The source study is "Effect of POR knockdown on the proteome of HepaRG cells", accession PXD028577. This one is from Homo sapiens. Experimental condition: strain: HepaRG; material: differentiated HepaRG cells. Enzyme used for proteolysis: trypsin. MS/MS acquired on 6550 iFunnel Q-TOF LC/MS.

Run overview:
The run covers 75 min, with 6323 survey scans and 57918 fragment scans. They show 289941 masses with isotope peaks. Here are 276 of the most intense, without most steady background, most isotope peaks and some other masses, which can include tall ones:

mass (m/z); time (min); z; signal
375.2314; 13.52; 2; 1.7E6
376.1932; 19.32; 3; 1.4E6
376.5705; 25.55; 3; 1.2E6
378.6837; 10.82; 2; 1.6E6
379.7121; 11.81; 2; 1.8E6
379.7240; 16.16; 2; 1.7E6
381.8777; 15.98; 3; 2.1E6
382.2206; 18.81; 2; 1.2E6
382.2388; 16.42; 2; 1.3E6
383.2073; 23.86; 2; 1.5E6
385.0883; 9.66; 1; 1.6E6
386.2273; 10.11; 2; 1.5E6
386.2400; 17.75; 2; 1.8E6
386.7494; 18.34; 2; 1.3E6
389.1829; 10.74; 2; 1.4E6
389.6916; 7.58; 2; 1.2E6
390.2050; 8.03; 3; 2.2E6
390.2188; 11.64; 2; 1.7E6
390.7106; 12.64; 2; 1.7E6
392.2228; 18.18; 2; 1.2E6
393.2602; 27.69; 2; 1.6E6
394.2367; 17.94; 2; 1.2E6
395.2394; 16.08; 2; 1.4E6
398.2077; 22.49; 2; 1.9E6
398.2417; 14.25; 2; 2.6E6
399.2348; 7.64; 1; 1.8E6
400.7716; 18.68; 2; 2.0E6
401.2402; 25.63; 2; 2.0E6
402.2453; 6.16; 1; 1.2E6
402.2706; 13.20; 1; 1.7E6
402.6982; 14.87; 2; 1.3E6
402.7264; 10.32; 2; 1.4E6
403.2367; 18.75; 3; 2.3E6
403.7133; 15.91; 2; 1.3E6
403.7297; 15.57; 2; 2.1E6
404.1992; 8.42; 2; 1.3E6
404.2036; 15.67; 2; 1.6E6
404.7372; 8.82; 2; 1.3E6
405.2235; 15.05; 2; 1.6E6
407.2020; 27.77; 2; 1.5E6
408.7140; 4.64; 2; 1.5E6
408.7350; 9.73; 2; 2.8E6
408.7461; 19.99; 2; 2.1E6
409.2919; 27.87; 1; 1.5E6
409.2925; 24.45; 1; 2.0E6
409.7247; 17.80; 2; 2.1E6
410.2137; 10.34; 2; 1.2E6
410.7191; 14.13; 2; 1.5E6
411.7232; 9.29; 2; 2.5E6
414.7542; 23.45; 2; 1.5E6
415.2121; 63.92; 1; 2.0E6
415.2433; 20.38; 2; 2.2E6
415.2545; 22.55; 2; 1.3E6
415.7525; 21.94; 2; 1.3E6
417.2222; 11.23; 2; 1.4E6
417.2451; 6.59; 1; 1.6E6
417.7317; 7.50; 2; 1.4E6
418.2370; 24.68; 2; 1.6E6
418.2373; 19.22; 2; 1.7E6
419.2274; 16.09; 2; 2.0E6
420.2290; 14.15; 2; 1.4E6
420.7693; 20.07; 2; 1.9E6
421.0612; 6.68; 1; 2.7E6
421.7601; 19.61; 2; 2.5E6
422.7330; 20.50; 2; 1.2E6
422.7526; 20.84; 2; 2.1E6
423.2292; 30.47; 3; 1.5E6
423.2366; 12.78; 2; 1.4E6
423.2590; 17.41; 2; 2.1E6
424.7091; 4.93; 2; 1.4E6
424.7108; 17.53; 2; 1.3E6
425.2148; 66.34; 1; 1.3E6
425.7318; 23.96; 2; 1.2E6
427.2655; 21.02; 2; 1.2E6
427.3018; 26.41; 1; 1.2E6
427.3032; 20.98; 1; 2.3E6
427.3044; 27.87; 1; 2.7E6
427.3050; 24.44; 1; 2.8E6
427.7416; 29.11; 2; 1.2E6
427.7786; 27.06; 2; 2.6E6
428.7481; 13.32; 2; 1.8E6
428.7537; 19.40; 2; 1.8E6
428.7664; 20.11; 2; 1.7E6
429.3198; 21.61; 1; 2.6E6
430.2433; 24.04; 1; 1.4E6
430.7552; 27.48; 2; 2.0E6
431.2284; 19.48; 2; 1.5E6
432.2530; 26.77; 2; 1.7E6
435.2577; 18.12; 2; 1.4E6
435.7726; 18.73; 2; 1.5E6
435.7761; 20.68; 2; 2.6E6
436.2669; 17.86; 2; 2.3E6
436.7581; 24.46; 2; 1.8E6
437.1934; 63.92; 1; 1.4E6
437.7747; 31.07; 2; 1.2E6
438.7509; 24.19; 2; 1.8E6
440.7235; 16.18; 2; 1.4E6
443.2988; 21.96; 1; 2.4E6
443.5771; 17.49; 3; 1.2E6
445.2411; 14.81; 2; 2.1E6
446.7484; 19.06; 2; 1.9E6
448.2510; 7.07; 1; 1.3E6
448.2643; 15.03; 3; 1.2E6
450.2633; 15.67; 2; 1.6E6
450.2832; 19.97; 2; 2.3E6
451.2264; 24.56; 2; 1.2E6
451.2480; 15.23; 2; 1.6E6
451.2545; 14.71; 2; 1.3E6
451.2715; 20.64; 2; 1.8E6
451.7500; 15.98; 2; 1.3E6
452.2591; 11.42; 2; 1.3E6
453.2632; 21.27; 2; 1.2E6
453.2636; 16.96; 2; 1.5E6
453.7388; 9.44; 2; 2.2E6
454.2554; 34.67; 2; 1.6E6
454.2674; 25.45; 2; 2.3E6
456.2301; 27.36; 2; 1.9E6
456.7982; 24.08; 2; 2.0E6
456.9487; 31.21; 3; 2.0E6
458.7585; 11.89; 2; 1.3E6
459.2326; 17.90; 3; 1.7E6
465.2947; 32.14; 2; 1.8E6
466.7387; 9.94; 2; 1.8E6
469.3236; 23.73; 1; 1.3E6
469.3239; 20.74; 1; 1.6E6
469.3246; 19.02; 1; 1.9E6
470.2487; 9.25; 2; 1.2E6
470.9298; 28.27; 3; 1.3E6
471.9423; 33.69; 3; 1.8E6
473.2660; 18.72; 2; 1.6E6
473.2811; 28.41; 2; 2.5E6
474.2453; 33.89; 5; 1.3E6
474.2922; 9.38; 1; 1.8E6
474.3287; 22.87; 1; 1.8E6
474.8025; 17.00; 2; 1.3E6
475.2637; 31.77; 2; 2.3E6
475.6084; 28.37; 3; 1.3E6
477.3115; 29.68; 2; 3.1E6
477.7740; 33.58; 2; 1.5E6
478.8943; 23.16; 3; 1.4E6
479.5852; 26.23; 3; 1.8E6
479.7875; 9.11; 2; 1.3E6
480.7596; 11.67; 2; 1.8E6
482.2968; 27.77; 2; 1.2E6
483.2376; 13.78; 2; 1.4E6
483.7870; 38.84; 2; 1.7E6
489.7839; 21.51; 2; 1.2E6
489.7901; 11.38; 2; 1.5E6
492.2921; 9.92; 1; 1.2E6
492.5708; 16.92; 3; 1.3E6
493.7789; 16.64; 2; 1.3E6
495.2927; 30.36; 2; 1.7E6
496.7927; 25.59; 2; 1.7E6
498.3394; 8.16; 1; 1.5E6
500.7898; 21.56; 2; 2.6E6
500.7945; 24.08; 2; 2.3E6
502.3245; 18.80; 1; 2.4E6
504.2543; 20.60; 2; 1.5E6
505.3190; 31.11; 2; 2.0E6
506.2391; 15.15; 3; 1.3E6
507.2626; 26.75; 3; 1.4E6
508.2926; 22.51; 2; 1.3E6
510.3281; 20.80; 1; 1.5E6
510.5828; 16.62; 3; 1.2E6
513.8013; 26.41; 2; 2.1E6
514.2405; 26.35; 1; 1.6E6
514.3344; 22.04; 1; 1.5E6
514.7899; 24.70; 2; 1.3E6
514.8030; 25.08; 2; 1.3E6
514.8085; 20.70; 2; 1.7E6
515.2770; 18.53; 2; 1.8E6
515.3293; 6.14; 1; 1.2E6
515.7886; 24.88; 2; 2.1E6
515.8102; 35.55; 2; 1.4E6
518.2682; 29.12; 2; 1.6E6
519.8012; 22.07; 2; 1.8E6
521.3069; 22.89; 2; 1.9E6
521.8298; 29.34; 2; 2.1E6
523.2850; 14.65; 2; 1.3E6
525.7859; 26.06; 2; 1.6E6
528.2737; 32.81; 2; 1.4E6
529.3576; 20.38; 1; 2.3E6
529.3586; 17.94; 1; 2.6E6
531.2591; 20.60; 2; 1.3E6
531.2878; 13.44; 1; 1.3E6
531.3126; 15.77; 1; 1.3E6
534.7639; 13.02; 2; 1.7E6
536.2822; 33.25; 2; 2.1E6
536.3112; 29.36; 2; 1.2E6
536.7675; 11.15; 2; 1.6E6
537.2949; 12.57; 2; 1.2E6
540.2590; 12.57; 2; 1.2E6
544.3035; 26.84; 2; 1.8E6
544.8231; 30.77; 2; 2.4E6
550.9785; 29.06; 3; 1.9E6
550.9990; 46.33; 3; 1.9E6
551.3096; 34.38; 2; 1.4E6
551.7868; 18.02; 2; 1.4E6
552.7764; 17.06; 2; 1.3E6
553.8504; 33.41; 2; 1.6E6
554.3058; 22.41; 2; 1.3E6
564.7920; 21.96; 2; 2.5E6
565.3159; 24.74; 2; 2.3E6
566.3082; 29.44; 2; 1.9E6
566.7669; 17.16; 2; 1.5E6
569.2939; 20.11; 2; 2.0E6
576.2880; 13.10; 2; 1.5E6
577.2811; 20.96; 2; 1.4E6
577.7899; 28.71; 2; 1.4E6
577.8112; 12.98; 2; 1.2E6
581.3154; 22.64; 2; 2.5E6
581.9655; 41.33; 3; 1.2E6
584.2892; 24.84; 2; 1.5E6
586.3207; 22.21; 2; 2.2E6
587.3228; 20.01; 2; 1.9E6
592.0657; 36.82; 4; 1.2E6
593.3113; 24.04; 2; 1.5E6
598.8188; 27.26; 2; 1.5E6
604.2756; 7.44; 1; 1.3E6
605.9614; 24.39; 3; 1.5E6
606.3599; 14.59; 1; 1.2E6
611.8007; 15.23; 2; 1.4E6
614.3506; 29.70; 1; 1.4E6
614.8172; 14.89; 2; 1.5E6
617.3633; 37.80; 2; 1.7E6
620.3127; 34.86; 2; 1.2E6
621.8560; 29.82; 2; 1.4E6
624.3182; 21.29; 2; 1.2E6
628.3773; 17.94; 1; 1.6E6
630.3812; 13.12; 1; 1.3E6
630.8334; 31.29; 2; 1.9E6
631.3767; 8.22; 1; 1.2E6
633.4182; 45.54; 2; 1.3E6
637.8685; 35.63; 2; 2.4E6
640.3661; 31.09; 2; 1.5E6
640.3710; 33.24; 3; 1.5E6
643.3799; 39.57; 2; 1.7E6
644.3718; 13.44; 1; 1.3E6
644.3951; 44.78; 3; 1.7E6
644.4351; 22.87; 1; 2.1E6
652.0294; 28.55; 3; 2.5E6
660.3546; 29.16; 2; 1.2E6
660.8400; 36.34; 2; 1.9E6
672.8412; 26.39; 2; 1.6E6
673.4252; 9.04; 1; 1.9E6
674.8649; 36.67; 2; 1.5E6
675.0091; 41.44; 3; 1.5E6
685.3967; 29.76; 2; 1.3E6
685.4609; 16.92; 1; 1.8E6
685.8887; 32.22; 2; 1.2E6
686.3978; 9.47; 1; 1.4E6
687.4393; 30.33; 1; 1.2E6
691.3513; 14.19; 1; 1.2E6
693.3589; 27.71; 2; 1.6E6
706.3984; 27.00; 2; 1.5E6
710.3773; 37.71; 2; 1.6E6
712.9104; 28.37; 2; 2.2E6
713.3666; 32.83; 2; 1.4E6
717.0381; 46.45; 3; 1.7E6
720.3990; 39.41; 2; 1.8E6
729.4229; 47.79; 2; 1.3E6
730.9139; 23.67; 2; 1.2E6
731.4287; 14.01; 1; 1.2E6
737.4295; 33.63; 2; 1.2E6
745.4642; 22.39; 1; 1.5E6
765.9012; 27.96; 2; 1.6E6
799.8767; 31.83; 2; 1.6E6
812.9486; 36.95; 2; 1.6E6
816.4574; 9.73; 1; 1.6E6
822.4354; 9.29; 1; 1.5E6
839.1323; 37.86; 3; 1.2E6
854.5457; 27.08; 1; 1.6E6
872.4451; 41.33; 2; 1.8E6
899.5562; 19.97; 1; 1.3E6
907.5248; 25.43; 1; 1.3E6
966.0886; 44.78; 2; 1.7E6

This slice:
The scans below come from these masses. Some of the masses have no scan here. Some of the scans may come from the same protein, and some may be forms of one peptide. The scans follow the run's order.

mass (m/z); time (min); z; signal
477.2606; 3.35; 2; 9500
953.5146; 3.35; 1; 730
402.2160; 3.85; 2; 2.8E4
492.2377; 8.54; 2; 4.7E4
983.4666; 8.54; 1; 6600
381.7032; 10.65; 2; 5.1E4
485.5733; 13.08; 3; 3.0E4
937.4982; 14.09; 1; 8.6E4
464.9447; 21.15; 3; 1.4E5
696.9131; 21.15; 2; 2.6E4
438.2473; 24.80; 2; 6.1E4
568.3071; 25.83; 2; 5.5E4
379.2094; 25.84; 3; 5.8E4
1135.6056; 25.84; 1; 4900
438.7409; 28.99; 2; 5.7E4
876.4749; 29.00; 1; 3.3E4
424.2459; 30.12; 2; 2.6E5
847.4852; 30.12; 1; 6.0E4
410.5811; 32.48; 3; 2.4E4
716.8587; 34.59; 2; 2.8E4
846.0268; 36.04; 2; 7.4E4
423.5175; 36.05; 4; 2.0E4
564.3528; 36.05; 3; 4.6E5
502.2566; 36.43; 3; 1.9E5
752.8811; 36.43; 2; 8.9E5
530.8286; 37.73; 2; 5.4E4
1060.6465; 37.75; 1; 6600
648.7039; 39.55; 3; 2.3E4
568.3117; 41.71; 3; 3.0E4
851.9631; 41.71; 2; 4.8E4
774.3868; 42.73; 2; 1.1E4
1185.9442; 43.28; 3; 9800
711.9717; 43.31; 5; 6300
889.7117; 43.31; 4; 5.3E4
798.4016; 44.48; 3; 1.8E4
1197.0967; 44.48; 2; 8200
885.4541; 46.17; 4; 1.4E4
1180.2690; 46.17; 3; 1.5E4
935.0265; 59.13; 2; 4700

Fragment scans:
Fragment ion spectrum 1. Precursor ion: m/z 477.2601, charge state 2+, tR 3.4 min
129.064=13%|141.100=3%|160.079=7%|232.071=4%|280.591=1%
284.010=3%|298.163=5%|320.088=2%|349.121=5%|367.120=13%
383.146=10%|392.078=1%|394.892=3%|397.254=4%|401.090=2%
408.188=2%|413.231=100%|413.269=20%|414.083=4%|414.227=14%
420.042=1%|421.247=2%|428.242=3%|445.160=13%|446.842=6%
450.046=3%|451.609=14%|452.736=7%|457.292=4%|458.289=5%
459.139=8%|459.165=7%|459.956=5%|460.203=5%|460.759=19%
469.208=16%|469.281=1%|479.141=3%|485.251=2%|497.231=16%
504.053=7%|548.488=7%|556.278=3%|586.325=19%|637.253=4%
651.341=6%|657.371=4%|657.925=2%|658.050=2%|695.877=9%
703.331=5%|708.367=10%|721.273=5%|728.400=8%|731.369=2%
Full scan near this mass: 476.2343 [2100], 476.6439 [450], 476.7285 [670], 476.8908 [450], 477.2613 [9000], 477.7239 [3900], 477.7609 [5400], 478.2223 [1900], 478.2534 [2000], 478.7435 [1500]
Fragment ions:
ion	m/z
y4	457.292
y5	586.325
y6	657.371
y7	728.400
y8 2+	413.231
b2	129.064
b6	497.231
Candidates:
1. GAPAAEPGKR (strong)
Protein: Isoform 4 of Inhibitor of nuclear factor kappa-B kinase-interacting protein (IKBIP, Q70UQ0-4) (or a close relative)

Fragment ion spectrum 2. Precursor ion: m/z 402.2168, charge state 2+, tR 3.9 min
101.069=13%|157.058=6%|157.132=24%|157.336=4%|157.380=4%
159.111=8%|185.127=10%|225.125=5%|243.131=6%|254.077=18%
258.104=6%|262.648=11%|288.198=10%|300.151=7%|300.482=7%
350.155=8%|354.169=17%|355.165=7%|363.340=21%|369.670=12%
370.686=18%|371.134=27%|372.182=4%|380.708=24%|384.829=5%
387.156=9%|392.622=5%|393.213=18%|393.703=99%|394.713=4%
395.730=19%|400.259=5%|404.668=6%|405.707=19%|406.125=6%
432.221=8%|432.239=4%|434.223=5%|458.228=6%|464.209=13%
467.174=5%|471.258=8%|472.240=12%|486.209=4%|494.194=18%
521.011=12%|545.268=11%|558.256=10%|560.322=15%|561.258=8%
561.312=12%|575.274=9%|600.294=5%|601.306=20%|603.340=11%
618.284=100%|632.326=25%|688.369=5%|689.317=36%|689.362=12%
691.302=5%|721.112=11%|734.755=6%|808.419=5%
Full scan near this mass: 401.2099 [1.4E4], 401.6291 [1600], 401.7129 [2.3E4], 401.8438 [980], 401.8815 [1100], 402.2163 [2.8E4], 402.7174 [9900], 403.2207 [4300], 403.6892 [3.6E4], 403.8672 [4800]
Fragment ions: nothing assigned
Candidates: none found

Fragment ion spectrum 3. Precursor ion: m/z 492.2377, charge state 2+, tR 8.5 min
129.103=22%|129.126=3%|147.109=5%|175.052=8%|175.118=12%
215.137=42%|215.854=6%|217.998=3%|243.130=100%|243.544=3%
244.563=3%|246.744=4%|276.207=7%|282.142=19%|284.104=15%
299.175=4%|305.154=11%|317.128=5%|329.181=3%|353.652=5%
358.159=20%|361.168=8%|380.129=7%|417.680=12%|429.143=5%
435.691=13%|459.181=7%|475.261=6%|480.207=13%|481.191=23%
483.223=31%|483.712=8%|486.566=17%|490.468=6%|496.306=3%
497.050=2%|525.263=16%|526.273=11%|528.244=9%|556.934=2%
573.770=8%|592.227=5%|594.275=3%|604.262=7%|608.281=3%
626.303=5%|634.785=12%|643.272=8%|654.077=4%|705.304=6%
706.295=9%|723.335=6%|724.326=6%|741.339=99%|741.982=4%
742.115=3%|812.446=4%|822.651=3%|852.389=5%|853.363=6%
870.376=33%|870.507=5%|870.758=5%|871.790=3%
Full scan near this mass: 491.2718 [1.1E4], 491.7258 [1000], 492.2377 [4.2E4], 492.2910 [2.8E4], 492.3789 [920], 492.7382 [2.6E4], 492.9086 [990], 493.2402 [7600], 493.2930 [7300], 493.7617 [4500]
Fragment ions:
ion	m/z
y1	147.109
y4	525.263
y5	626.303
y6	741.339
y7	870.376
y7 2+	435.691
b2	243.130
b3	358.159
y6-H2O	723.335
y6-NH3	724.326
y7-H2O	852.389
y7-NH3	853.363
b5-H2O	604.262
b6-H2O	705.304
a2	215.137
precursor-H2O 2+	483.223
precursor-NH3 2+	483.712
internal TYTN	480.207
internal DTYT	481.191
Candidates:
1. LEDTYTNK (strong)
Protein: Hydroxymethylglutaryl-CoA synthase, mitochondrial (HMGCS2, P54868)

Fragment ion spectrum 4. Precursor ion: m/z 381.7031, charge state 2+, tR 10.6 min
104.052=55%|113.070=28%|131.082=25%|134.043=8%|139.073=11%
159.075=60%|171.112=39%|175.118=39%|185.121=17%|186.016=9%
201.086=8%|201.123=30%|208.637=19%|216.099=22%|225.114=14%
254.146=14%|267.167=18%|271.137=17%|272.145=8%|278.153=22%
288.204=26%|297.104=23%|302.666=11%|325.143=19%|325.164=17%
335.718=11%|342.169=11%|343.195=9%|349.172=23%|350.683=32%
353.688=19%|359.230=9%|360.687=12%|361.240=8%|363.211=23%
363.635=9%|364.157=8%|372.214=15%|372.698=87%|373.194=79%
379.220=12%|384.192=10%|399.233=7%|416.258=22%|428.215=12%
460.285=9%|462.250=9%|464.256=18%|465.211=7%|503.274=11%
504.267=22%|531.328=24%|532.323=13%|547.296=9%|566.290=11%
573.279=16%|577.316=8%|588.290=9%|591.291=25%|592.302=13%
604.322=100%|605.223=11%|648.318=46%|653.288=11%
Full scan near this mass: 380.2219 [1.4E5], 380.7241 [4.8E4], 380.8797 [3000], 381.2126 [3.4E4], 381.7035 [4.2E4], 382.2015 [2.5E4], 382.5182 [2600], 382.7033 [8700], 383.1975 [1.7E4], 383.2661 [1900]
Fragment ions:
ion	m/z
y1	175.118
y2	288.204
y3	416.258
y4	547.296
y5	604.322
y5 2+	302.666
b2	159.075
b3	216.099
b6	588.290
y3-NH3	399.233
a2	131.082
precursor-H2O 2+	372.698
Imm-M	104.052
Candidates:
1. GTGMQIR (weak)
Protein: DnaJ homolog subfamily A member 1 (DNAJA1, P31689), if the peptide is right

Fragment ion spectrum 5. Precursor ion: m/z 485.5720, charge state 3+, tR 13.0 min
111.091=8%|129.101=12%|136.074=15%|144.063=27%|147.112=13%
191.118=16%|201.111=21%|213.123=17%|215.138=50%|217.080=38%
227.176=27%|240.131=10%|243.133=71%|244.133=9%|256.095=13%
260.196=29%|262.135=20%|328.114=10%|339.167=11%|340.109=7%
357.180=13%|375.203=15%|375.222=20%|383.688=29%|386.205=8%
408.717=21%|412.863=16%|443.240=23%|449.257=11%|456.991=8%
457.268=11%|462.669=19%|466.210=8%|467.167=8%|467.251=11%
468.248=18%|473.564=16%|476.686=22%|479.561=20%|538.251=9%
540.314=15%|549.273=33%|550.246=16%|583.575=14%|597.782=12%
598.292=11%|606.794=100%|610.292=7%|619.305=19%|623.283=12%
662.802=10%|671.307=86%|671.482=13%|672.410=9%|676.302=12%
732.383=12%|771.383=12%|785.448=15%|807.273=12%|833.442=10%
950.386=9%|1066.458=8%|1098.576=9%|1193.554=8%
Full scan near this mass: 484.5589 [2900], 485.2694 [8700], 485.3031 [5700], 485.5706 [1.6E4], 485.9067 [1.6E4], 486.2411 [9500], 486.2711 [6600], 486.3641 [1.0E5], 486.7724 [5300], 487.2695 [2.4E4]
Against scan 3, this peptide measures about 471.23 Da heavier. Recurring here: that scan's b2 and y1. Shifted by that mass, divided by the ion's charge: scan 3's y7 2+ to 671.307 (y11 2+ here).
Fragment ions:
ion	m/z
y1	147.112
y2	262.135
y3	375.222
y6	732.383
y7	833.442
y9 2+	549.273
y10 2+	606.794
y11 2+	671.307
b2	243.133
b10	1193.554
y1-H2O	129.101
y2-H2O	244.133
y10-H2O 2+	597.782
y11-NH3 2+	662.802
a2	215.138
precursor-H2O 3+	479.561
internal DT	217.080
Imm-Y	136.074
Candidates:
1. LEDTYTNKDLDK (very strong)
Protein: Hydroxymethylglutaryl-CoA synthase, mitochondrial (HMGCS2, P54868)

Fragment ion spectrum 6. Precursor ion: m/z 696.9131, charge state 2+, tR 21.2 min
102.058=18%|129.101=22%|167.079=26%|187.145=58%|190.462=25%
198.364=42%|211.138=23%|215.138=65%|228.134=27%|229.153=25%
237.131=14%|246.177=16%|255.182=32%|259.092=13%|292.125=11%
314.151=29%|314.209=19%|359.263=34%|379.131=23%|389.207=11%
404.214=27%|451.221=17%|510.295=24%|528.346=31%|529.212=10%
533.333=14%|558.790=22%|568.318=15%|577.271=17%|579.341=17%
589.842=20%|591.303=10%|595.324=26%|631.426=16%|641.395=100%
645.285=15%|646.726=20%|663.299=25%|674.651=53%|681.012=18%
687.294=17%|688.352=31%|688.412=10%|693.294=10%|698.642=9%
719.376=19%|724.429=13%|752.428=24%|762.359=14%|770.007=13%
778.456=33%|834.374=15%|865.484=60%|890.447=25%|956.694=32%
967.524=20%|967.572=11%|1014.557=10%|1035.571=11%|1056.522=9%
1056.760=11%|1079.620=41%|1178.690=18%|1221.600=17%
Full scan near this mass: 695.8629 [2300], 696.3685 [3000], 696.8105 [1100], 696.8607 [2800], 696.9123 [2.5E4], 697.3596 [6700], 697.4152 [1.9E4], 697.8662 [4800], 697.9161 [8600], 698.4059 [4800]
Fragment ions:
ion	m/z
y2	246.177
y3	359.263
y6	641.395
y7	778.456
y8	865.484
y10	1079.620
y11	1178.690
y11 2+	589.842
b2	215.138
b3	314.209
b5	528.346
b7	752.428
y1-H2O	129.101
y2-NH3	229.153
a2	187.145
a7	724.429
Candidates:
1. TIVITSHPGQIVK (very strong)
Protein: DnaJ homolog subfamily A member 1 (DNAJA1, P31689)

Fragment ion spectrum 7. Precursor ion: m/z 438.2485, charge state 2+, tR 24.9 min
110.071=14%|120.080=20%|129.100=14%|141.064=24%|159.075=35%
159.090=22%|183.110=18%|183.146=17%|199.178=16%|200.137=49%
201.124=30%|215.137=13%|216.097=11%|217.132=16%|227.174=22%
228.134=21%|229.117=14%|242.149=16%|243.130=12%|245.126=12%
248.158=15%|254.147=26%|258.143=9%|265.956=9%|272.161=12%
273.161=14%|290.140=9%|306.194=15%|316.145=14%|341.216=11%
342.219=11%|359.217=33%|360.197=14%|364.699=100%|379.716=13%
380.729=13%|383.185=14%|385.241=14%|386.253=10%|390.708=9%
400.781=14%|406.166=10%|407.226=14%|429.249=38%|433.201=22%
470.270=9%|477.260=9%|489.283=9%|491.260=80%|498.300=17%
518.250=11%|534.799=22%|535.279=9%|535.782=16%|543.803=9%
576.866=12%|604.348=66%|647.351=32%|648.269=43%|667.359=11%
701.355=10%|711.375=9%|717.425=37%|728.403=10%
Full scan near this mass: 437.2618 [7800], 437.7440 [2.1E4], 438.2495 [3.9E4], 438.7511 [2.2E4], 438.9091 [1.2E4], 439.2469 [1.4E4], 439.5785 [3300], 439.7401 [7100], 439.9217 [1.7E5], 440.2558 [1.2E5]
Fragment ions:
ion	m/z
y2	248.158
y4	491.260
y5	604.348
y6	717.425
y6 2+	359.217
b2	159.075
b3	272.161
b4	385.241
b2-H2O	141.064
b3-H2O	254.147
b7-H2O	711.375
precursor-H2O 2+	429.249
Imm-W	159.090
Candidates:
1. GTLIGWTK (strong)
Protein: Hexokinase HKDC1 (HKDC1, Q2TB90)

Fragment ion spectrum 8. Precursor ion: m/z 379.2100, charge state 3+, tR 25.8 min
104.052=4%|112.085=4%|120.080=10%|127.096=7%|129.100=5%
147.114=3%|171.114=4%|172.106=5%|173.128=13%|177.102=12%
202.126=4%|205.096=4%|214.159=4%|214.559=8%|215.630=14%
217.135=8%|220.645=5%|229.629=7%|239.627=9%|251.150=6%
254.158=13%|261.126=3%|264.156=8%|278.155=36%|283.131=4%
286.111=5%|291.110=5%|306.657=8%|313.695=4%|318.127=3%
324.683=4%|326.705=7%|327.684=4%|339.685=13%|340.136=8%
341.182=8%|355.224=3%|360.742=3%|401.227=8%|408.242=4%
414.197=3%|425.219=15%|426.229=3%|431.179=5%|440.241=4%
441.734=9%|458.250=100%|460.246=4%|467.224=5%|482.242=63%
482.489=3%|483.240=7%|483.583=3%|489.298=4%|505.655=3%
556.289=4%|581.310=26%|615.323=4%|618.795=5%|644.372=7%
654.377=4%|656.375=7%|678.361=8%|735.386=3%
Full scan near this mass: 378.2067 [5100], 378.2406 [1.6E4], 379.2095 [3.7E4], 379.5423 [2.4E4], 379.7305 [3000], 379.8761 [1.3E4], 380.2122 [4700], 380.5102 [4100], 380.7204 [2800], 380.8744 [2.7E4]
Fragment ions:
ion	m/z
y1	147.114
y2	278.155
y3	425.219
y4	482.242
y5	581.310
y6	678.361
y6 2+	339.685
y7	735.386
y8 2+	441.734
b2	254.158
b3	401.227
b4	458.250
b4 2+	229.629
b6	654.377
b6 2+	327.684
y2-NH3	261.126
b4-H2O	440.241
internal FG-CO	177.102
internal FG	205.096
Imm-M	104.052
Imm-F	120.080
Candidates:
1. RPFGPVGFMK (strong)
Protein: Cytochrome P450 3A4 (CYP3A4, P08684) (or a close relative)

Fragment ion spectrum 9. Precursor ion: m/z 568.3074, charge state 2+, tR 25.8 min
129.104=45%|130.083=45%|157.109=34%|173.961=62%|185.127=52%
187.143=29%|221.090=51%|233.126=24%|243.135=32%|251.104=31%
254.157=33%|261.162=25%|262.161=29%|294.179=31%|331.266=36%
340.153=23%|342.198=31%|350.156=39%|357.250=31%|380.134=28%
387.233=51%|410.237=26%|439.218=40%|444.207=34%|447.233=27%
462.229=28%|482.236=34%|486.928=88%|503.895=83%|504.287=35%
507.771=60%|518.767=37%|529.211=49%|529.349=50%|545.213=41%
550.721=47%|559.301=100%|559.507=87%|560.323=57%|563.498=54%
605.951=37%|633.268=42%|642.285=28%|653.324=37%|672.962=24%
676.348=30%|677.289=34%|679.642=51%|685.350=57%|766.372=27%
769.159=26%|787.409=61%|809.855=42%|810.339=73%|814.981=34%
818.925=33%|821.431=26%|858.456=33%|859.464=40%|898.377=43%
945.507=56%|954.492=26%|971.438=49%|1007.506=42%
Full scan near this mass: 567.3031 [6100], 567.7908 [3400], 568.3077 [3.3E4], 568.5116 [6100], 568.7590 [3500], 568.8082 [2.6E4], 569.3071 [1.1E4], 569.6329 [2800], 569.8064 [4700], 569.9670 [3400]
Fragment ions:
ion	m/z
y4	482.236
b2	254.157
b8	858.456
precursor-H2O 2+	559.301
Candidates:
1. RPFGPVGFMK (strong)
Protein: Cytochrome P450 3A4 (CYP3A4, P08684) (or a close relative)

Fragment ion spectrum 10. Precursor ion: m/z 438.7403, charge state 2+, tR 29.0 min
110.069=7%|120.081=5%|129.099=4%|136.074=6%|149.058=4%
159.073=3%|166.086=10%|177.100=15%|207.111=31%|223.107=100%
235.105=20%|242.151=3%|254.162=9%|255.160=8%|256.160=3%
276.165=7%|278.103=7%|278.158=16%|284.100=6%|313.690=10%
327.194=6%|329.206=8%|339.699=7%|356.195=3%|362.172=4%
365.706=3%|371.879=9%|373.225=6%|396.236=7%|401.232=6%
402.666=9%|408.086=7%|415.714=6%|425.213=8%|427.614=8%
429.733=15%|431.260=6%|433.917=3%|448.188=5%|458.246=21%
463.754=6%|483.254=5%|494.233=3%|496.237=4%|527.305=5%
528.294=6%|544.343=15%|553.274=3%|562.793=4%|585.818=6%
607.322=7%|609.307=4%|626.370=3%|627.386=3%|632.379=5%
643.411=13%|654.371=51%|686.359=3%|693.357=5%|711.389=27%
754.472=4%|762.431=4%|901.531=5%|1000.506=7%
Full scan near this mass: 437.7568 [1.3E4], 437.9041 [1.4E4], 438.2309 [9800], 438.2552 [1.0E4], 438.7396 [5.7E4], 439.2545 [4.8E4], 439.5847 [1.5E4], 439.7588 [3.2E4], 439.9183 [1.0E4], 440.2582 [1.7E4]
Compared with scan 8, the neutral mass is about 259.14 Da lighter. Shared peaks include that scan's b2, b3, b4 and b6. Shifted by that mass: that scan's y4 to 223.107 (y2 here).
Fragment ions:
ion	m/z
y1	166.086
y2	223.107
b2	254.162
b3	401.232
b4	458.246
b5 2+	278.158
b6	654.371
b7	711.389
b7 2+	356.195
precursor-H2O 2+	429.733
Imm-F	120.081
Candidates:
1. RPFGPVGF (very strong)
Protein: Cytochrome P450 3A4 (CYP3A4, P08684) (or a close relative)

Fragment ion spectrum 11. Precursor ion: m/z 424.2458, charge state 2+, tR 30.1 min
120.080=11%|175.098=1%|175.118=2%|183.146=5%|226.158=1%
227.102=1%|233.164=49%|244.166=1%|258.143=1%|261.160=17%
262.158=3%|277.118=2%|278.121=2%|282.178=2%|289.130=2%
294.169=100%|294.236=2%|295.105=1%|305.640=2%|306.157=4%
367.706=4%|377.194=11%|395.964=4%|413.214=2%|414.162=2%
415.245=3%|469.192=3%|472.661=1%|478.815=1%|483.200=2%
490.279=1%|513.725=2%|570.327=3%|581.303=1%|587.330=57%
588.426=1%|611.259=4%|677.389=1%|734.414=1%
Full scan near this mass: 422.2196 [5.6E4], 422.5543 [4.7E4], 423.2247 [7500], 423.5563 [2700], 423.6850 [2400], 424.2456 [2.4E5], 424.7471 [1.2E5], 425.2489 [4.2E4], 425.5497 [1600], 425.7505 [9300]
Fragment ions:
ion	m/z
y1	175.118
y2	306.157
y3	377.194
y4	490.279
y5	587.330
y5 2+	294.169
y6 2+	367.706
b2	261.160
y2-NH3	289.130
a2	233.164
precursor-H2O 2+	415.245
internal PIA	282.178
Imm-F	120.080
Candidates:
1. LFPIAMR (very strong)
Protein: Cytochrome P450 3A4 (CYP3A4, P08684)

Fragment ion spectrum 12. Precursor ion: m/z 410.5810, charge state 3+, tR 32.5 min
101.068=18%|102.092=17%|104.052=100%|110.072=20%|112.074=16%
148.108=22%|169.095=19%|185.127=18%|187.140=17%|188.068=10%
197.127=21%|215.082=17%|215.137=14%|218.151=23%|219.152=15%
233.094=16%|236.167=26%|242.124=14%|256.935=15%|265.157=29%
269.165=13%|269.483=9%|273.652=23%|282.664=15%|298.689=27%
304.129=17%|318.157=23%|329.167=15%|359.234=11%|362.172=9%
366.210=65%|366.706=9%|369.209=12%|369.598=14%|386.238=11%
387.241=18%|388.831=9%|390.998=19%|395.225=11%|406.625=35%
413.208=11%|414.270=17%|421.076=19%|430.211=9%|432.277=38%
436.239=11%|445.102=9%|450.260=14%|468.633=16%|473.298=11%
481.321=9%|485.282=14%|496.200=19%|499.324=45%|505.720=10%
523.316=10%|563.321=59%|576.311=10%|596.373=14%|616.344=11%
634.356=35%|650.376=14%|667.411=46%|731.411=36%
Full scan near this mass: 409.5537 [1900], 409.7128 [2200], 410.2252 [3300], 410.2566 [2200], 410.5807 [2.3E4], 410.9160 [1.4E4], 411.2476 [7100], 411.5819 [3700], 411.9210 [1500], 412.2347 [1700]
Fragment ions:
ion	m/z
y2	218.151
y4	432.277
y5	563.321
y6	634.356
y7	731.411
y7 2+	366.210
b3	386.238
b4	499.324
b5	596.373
b5 2+	298.689
b6	667.411
b8 2+	450.260
y4-H2O	414.270
y5-NH3 2+	273.652
y6-H2O	616.344
b3-NH3	369.209
b4-H2O	481.321
b6-NH3	650.376
internal PA	169.095
internal IA	185.127
internal TI-H2O	197.127
internal TI	215.137
internal MT	233.094
Imm-M	104.052
Candidates:
1. [Carbamyl]-TLKIPAMTIAK (moderate)
2. TLK[Carbamyl]IPAMTIAK (very weak)
The site of the modification is ambiguous.
Protein: 60 kDa heat shock protein, mitochondrial (HSPD1, P10809)

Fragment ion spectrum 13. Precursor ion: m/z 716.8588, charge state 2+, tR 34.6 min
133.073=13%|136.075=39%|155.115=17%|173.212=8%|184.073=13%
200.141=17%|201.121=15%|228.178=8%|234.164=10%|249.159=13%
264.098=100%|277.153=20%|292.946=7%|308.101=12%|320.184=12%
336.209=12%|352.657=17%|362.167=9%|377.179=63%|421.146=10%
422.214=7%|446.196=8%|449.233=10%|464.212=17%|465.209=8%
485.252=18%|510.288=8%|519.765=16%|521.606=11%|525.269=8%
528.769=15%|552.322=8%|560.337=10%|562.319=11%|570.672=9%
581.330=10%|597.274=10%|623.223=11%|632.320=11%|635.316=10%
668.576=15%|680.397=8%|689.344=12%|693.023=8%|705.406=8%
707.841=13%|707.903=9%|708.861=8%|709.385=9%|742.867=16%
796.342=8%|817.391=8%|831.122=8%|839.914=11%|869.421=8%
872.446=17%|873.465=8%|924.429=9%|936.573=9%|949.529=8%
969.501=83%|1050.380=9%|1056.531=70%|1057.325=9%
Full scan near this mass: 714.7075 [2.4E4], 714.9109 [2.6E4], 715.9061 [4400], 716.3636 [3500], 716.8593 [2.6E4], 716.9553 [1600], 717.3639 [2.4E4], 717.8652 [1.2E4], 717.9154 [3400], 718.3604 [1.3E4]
Fragment ions:
ion	m/z
y4	449.233
y5	562.319
y6	709.385
y7	872.446
y8	969.501
y8 2+	485.252
y9	1056.531
y9 2+	528.769
b2	264.098
b3	377.179
b4	464.212
y9-H2O 2+	519.765
internal IS	201.121
internal YI-CO	249.159
internal YI	277.153
internal PYFIN	635.316
Imm-Y	136.075
Candidates:
1. [Carbamyl]-GYISPYFINTSK (strong)
Protein: 60 kDa heat shock protein, mitochondrial (HSPD1, P10809)

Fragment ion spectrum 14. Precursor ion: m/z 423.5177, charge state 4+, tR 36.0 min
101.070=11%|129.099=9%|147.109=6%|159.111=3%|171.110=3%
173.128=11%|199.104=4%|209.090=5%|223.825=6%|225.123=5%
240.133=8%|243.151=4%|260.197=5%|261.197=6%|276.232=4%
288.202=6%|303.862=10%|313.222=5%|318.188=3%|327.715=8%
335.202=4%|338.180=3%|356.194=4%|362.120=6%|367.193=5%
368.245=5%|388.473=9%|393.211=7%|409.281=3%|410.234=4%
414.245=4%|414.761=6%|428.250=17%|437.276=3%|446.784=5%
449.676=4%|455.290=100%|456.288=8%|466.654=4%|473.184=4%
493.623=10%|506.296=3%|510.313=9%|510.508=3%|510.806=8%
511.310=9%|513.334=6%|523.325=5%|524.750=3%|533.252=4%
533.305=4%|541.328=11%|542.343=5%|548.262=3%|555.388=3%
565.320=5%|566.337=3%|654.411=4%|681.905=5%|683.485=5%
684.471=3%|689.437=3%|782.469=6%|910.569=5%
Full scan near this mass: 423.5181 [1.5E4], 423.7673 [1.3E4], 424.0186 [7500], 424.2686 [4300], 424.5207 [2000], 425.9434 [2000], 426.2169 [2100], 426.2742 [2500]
Fragment ions:
ion	m/z
y2	260.197
y5	555.388
y6	683.485
y8 2+	455.290
y8 3+	303.862
y13 2+	689.437
b5	428.250
b6	541.328
b7	654.411
b8	782.469
y8-NH3 2+	446.784
y9-H2O 2+	510.313
y9-NH3 2+	510.806
b5-H2O	410.234
b6-H2O	523.325
a2	173.128
internal PVVL	409.281
Imm-Q	101.070
y9-NH3 2+ isotope	511.310
Candidates:
1. LSLGGLLQPEKPVVLK (very strong)
Protein: Cytochrome P450 3A4 (CYP3A4, P08684)

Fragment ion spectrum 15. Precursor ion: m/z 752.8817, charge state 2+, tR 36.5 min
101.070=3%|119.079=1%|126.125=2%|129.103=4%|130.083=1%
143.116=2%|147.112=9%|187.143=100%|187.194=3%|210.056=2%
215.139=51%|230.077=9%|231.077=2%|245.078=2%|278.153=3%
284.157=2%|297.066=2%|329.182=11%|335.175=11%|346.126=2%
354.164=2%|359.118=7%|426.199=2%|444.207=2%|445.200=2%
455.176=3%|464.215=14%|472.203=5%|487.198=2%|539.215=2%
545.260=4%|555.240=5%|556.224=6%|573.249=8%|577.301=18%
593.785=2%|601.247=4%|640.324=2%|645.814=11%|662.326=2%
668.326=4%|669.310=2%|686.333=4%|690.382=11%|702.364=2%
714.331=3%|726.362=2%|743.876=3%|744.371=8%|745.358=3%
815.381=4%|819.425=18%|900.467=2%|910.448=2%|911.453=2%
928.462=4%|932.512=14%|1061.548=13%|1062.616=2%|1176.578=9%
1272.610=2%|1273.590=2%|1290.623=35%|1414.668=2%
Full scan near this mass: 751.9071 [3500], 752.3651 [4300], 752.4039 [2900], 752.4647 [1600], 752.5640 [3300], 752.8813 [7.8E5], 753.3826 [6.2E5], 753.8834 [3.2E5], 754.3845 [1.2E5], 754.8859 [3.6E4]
Fragment ions:
ion	m/z
y1	147.112
y2	278.153
y3	335.175
y4	464.215
y5	577.301
y6	690.382
y7	819.425
y8	932.512
y9	1061.548
y10	1176.578
y11	1290.623
y11 2+	645.814
y12 2+	702.364
b2	215.139
b3	329.182
b4	444.207
b5	573.249
b6	686.333
b7	815.381
b8	928.462
y1-H2O	129.103
y11-H2O	1272.610
y11-NH3	1273.590
b4-H2O	426.199
b5-H2O	555.240
b5-NH3	556.224
b6-H2O	668.326
b6-NH3	669.310
b8-H2O	910.448
a2	187.143
a8	900.467
precursor-H2O 2+	743.876
precursor-NH3 2+	744.371
internal ND	230.077
internal DE	245.078
internal NDE	359.118
internal LNDE	472.203
Candidates:
1. TLNDELEIIEGMK (very strong)
Protein: 60 kDa heat shock protein, mitochondrial (HSPD1, P10809)

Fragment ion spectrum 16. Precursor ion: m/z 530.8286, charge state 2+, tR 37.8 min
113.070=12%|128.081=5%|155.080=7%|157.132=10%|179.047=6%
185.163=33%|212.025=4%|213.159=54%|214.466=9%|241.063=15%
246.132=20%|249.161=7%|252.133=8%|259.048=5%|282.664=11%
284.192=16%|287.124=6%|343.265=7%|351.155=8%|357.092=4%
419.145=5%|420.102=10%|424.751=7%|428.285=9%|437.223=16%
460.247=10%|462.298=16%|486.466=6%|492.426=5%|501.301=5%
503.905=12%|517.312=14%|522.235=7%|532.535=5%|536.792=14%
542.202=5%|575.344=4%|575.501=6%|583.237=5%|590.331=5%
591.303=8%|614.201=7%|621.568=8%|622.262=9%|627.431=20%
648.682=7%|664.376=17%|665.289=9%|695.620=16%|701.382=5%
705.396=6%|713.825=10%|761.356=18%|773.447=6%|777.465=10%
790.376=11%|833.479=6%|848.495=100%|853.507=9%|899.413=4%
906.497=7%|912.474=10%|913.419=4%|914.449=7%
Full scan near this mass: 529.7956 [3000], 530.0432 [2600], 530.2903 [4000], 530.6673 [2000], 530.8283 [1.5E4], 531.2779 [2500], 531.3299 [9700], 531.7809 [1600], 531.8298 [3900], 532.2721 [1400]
Fragment ions:
ion	m/z
y4	517.312
y5	664.376
y6	777.465
y7	848.495
y7 2+	424.751
b2	213.159
b3	284.192
a2	185.163
Candidates:
1. VLALFQLTR (strong)
Protein: Hexokinase HKDC1 (HKDC1, Q2TB90)

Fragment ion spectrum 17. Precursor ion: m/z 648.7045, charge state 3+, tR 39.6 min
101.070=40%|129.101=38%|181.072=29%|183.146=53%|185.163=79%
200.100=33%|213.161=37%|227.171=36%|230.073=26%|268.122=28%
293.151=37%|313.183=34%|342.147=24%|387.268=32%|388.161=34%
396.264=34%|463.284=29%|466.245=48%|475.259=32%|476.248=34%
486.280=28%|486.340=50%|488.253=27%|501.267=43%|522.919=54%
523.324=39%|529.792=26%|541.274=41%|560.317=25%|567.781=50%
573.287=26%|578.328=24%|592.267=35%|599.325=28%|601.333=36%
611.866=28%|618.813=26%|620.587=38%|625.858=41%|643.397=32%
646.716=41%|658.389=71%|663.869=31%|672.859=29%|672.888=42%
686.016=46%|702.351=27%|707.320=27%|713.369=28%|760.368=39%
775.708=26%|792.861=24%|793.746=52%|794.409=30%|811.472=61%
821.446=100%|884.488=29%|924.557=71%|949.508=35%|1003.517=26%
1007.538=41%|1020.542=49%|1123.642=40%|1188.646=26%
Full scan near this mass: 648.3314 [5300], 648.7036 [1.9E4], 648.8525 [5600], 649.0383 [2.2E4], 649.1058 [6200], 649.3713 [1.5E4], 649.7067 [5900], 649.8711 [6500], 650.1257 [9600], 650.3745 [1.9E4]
Fragment ions:
ion	m/z
y3	387.268
y4	486.340
y6	658.389
y7	821.446
y8	949.508
y8 2+	475.259
y9	1020.542
b5	601.333
b7	811.472
b8	924.557
b10	1123.642
y8-H2O 2+	466.245
y9-NH3	1003.517
b12-NH3 2+	663.869
internal IAQY	476.248
internal KEMV	488.253
internal PIIAQ	523.324
Imm-Q	101.070
Candidates:
1. LKEMVPIIAQYGDVLVR (very strong)
Protein: Cytochrome P450 3A4 (CYP3A4, P08684) (or a close relative)

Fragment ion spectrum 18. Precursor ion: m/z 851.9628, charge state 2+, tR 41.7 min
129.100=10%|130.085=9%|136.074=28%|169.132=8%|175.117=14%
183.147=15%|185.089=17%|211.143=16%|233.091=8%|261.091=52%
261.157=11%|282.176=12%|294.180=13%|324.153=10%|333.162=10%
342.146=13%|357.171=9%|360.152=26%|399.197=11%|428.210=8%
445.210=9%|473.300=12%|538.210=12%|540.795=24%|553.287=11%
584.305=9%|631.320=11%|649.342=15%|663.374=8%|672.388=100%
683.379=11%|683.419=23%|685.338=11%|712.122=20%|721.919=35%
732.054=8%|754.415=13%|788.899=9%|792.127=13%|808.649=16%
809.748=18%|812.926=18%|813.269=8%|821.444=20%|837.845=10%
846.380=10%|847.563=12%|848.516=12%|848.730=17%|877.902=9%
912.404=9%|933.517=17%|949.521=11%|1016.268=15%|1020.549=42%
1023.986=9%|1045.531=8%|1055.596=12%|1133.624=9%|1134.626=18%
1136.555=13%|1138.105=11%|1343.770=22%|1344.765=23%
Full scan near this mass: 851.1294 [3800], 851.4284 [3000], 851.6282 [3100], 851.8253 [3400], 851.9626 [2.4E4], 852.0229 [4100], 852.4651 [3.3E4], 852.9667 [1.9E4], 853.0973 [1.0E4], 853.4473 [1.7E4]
Compared with scan 17, this peptide measures about 241.18 Da lighter. Shared peaks include scan 17's y7, y8 and y9. Moved by the same mass: scan 17's b5 to 360.152 (b3 here), b8 to 683.379 (b6 here).
Fragment ions:
ion	m/z
y1	175.117
y7	821.444
y8	949.521
y9	1020.549
y10	1133.624
y12	1343.770
y12 2+	672.388
y13 2+	721.919
b2	261.091
b3	360.152
b6	683.379
b7	754.415
b9	1045.531
y12-H2O 2+	663.374
b3-H2O	342.146
a2	233.091
internal PI-CO	183.147
internal PI	211.143
Imm-Y	136.074
y12 isotope	1344.765
Candidates:
1. EMVPIIAQYGDVLVR (very strong)
Protein: Cytochrome P450 3A4 (CYP3A4, P08684) (or a close relative)

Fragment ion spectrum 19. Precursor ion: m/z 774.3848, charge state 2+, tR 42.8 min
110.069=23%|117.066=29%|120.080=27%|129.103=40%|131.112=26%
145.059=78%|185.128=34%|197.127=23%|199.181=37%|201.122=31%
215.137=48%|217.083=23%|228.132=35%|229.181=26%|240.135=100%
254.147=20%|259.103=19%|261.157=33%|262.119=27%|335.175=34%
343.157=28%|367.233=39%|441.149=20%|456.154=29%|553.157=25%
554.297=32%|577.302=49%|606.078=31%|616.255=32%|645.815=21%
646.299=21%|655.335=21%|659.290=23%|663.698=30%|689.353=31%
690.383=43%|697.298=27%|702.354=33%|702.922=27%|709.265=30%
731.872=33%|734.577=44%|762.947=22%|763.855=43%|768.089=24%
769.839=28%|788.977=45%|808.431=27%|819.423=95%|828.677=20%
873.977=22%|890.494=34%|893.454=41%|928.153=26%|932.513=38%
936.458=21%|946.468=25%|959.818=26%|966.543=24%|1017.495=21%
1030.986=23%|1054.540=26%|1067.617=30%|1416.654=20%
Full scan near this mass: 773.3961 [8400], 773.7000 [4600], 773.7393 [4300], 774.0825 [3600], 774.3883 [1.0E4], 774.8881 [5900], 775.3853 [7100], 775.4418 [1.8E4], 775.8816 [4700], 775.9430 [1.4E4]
Compared with scan 15, this peptide measures about 43.01 Da heavier. Shared peaks include scan 15's y3, y5, y6, y7, y8, y11 2+ and y12 2+. Moved by the same mass: that scan's b5 to 616.255.
Fragment ions:
ion	m/z
y3	335.175
y5	577.302
y6	690.383
y7	819.423
y8	932.513
y11 2+	645.815
y12 2+	702.354
b1	145.059
b5	616.255
y1-H2O	129.103
b2-H2O	240.135
a1	117.066
internal LND	343.157
Candidates:
1. [Carbamyl]-TLNDELEIIEGMK (strong)
Protein: 60 kDa heat shock protein, mitochondrial (HSPD1, P10809)

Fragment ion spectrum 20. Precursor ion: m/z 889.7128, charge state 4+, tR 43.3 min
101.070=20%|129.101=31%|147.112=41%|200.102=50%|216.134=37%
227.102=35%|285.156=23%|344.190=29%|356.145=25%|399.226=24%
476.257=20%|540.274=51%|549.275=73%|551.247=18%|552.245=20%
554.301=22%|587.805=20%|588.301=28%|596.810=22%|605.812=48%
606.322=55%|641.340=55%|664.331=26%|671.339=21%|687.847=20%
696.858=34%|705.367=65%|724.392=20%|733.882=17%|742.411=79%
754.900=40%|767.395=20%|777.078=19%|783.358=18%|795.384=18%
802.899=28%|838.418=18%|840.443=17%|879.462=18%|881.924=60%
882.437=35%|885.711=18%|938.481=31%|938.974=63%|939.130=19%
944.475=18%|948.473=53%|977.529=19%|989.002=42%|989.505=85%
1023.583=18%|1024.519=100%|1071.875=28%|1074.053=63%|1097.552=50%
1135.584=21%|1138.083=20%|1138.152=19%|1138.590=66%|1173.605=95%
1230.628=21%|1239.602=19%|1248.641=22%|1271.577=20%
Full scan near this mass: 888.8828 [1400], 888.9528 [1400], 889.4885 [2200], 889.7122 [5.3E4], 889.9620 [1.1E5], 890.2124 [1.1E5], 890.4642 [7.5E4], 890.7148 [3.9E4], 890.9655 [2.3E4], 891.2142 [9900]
Fragment ions:
ion	m/z
y1	147.112
y5	551.247
y6	664.331
y9	948.473
y15 2+	802.899
y16 2+	838.418
y17 2+	881.924
y17 3+	588.301
y18 2+	938.481
y19 2+	989.002
y20 2+	1024.519
y21 2+	1074.053
y22 2+	1138.083
y23 2+	1173.605
b3	344.190
b7	742.411
b10	1097.552
b10 2+	549.275
b11 2+	605.812
b12 2+	641.340
b13 2+	705.367
b14 2+	754.900
y1-H2O	129.101
b7-H2O	724.392
b10-H2O 2+	540.274
b11-H2O 2+	596.810
b13-NH3 2+	696.858
b24-NH3 2+	1239.602
a1	101.070
internal AQ	200.102
internal SK	216.134
internal PE	227.102
internal IGN	285.156
internal PEE	356.145
internal PVTT	399.226
y19 2+ isotope	989.505
Candidates:
1. QSKPVTTPEEIAQVATISANGDKEIGNIISDAMK (strong)
Protein: 60 kDa heat shock protein, mitochondrial (HSPD1, P10809)

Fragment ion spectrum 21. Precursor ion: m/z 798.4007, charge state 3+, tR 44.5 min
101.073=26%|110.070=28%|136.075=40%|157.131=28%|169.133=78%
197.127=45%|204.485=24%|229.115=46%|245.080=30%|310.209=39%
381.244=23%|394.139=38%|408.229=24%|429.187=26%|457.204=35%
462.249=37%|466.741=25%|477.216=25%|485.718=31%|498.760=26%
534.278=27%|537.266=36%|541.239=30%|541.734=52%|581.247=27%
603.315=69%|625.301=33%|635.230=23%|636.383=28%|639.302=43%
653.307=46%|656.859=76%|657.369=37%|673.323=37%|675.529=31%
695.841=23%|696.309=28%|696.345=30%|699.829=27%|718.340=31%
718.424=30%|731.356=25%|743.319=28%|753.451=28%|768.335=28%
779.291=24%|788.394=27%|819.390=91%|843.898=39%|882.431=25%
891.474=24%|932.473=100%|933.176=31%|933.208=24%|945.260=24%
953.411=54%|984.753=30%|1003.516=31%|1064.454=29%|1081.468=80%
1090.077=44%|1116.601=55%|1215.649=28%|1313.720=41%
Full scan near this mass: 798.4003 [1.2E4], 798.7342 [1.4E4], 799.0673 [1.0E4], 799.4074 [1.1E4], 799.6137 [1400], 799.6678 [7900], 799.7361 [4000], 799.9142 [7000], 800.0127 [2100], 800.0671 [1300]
Fragment ions:
ion	m/z
y5	603.315
y6	718.340
y7	819.390
y8	932.473
y8 2+	466.741
y9	1003.516
y10	1116.601
y11	1215.649
y12 2+	656.859
b5	653.307
b6	768.335
b8	953.411
b9	1081.468
b9-NH3	1064.454
Imm-Y	136.075
Candidates:
1. VWGFYDGQQPVLAITDPDMIK (very strong)
Protein: Cytochrome P450 3A4 (CYP3A4, P08684)

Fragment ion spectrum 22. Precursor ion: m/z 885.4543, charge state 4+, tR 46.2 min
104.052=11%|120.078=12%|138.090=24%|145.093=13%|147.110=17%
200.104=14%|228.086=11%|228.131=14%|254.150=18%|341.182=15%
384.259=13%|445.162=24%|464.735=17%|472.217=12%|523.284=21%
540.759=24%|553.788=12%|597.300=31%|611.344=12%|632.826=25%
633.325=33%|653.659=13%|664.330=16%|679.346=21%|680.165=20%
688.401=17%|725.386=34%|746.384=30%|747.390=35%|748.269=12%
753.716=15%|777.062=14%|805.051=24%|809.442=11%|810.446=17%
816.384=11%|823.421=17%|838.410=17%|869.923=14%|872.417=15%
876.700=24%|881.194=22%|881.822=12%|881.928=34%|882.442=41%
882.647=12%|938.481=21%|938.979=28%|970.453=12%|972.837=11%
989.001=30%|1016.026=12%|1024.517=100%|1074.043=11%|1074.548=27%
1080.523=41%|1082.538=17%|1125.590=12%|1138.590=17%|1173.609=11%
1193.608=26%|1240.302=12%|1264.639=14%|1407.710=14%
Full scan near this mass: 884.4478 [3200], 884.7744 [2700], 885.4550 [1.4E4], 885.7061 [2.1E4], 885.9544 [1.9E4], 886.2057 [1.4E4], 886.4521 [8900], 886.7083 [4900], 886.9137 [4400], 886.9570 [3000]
Relative to scan 20, the neutral mass is about 17.03 Da lighter. The peaks in common include scan 20's y6, y16 2+, y17 2+, y18 2+, y19 2+, y20 2+, y21 2+ and y23 2+. Moved by the same mass, divided by the ion's charge: that scan's b7 to 725.386, b10 to 1080.523, b10 2+ to 540.759, b11 2+ to 597.300, b12 2+ to 632.826.
Fragment ions:
ion	m/z
y6	664.330
y16 2+	838.410
y17 2+	881.928
y18 2+	938.481
y19 2+	989.001
y20 2+	1024.517
y21 2+	1074.043
y23 2+	1173.609
y27 2+	1407.710
b5	523.284
b7	725.386
b10	1080.523
b10 2+	540.759
b11	1193.608
b11 2+	597.300
b12	1264.639
b12 2+	632.826
b14 2+	746.384
b16-H2O 2+	823.421
b20-H2O 2+	1016.026
precursor-NH3 4+	881.194
internal AQ	200.104
Imm-M	104.052
b12 2+ isotope	633.325
y18 2+ isotope	938.979
y21 2+ isotope	1074.548
Candidates:
1. [Gln->pyro-Glu]-QSKPVTTPEEIAQVATISANGDKEIGNIISDAMK (strong)
Protein: 60 kDa heat shock protein, mitochondrial (HSPD1, P10809)

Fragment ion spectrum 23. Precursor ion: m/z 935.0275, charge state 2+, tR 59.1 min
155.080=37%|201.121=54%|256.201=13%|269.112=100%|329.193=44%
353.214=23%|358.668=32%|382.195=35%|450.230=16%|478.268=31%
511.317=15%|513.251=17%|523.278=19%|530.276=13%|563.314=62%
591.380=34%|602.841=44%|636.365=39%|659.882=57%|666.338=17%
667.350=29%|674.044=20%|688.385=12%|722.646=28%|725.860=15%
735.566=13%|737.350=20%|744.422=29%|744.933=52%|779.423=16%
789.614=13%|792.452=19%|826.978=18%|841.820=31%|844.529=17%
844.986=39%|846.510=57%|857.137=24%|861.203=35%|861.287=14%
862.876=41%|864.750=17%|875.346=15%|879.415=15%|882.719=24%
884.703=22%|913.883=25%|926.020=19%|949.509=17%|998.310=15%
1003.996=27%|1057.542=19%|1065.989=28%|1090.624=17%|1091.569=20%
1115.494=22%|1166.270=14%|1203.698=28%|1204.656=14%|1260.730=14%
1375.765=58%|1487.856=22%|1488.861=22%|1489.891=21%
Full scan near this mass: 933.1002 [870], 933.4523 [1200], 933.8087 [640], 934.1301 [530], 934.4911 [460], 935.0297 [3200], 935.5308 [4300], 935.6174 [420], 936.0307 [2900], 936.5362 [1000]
Fragment ions:
ion	m/z
y2	269.112
y3	382.195
y6	666.338
y7	779.423
b7	636.365
b9	846.510
b11	1090.624
b12	1203.698
b13	1260.730
b15	1487.856
a3	256.201
precursor-H2O 2+	926.020
internal PGPTP	450.230
internal PGPTPL	563.314
b15 isotope	1488.861
Candidates:
1. LGIPGPTPLPFLGNILSY (strong)
Protein: Cytochrome P450 3A4 (CYP3A4, P08684)

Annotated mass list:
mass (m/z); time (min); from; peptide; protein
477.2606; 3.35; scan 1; GAPAAEPGKR; IKBIP (or a close relative)
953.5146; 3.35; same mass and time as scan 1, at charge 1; GAPAAEPGKR; IKBIP (or a close relative)
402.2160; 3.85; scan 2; unknown; -
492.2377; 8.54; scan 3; LEDTYTNK; HMGCS2
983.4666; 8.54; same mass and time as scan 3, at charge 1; LEDTYTNK; HMGCS2
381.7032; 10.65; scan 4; GTGMQIR (only a guess); DNAJA1, if the peptide is right
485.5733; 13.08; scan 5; LEDTYTNKDLDK; HMGCS2
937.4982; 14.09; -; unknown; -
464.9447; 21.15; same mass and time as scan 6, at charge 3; TIVITSHPGQIVK; DNAJA1
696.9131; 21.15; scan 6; TIVITSHPGQIVK; DNAJA1
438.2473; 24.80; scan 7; GTLIGWTK; HKDC1
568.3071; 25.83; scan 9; RPFGPVGFMK; CYP3A4 (or a close relative)
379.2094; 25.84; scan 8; RPFGPVGFMK; CYP3A4 (or a close relative)
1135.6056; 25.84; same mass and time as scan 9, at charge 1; RPFGPVGFMK; CYP3A4 (or a close relative)
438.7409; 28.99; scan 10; RPFGPVGF; CYP3A4 (or a close relative)
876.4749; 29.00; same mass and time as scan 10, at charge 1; RPFGPVGF; CYP3A4 (or a close relative)
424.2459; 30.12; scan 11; LFPIAMR; CYP3A4
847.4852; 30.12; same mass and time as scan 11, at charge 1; LFPIAMR; CYP3A4
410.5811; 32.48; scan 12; [Carbamyl]-TLKIPAMTIAK (site uncertain); HSPD1
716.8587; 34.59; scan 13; [Carbamyl]-GYISPYFINTSK; HSPD1
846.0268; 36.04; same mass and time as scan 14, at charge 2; LSLGGLLQPEKPVVLK; CYP3A4
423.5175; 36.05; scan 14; LSLGGLLQPEKPVVLK; CYP3A4
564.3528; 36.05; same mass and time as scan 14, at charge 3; LSLGGLLQPEKPVVLK; CYP3A4
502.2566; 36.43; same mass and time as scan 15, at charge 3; TLNDELEIIEGMK; HSPD1
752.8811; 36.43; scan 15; TLNDELEIIEGMK; HSPD1
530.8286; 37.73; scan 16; VLALFQLTR; HKDC1
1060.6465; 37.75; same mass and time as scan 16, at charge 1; VLALFQLTR; HKDC1
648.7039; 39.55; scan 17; LKEMVPIIAQYGDVLVR; CYP3A4 (or a close relative)
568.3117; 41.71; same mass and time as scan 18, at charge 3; EMVPIIAQYGDVLVR; CYP3A4 (or a close relative)
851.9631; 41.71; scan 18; EMVPIIAQYGDVLVR; CYP3A4 (or a close relative)
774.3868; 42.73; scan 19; [Carbamyl]-TLNDELEIIEGMK; HSPD1
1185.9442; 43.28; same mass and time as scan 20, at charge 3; QSKPVTTPEEIAQVATISANGDKEIGNIISDAMK; HSPD1
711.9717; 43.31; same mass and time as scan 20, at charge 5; QSKPVTTPEEIAQVATISANGDKEIGNIISDAMK; HSPD1
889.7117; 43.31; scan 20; QSKPVTTPEEIAQVATISANGDKEIGNIISDAMK; HSPD1
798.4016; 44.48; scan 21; VWGFYDGQQPVLAITDPDMIK; CYP3A4
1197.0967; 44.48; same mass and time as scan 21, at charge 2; VWGFYDGQQPVLAITDPDMIK; CYP3A4
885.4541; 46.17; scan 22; [Gln->pyro-Glu]-QSKPVTTPEEIAQVATISANGDKEIGNIISDAMK; HSPD1
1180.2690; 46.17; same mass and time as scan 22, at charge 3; [Gln->pyro-Glu]-QSKPVTTPEEIAQVATISANGDKEIGNIISDAMK; HSPD1
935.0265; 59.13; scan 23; LGIPGPTPLPFLGNILSY; CYP3A4

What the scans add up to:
- Scans 3 and 5: 2 peptides of Hydroxymethylglutaryl-CoA synthase, mitochondrial (HMGCS2, P54868). These scans cover residues 343-354 of its 508 residues.
- Scans 7 and 16: 2 peptides of Hexokinase HKDC1 (HKDC1, Q2TB90). These scans cover residues 473-481 and 613-620 of its 917 residues.
- Scans 8, 9, 10, 11, 14, 17, 18, 21 and 23: 8 peptides of Cytochrome P450 3A4 (CYP3A4, P08684). These scans cover residues 36-53, 71-91, 106-115, 142-158, 366-372 and 477-492 of its 503 residues. 4 of the peptides could also come from a close relative.
- Scans 12, 13, 15, 19, 20 and 22: 4 peptides of 60 kDa heat shock protein, mitochondrial (HSPD1, P10809). These scans cover residues 158-191, 206-218, 222-233 and 471-481 of its 573 residues.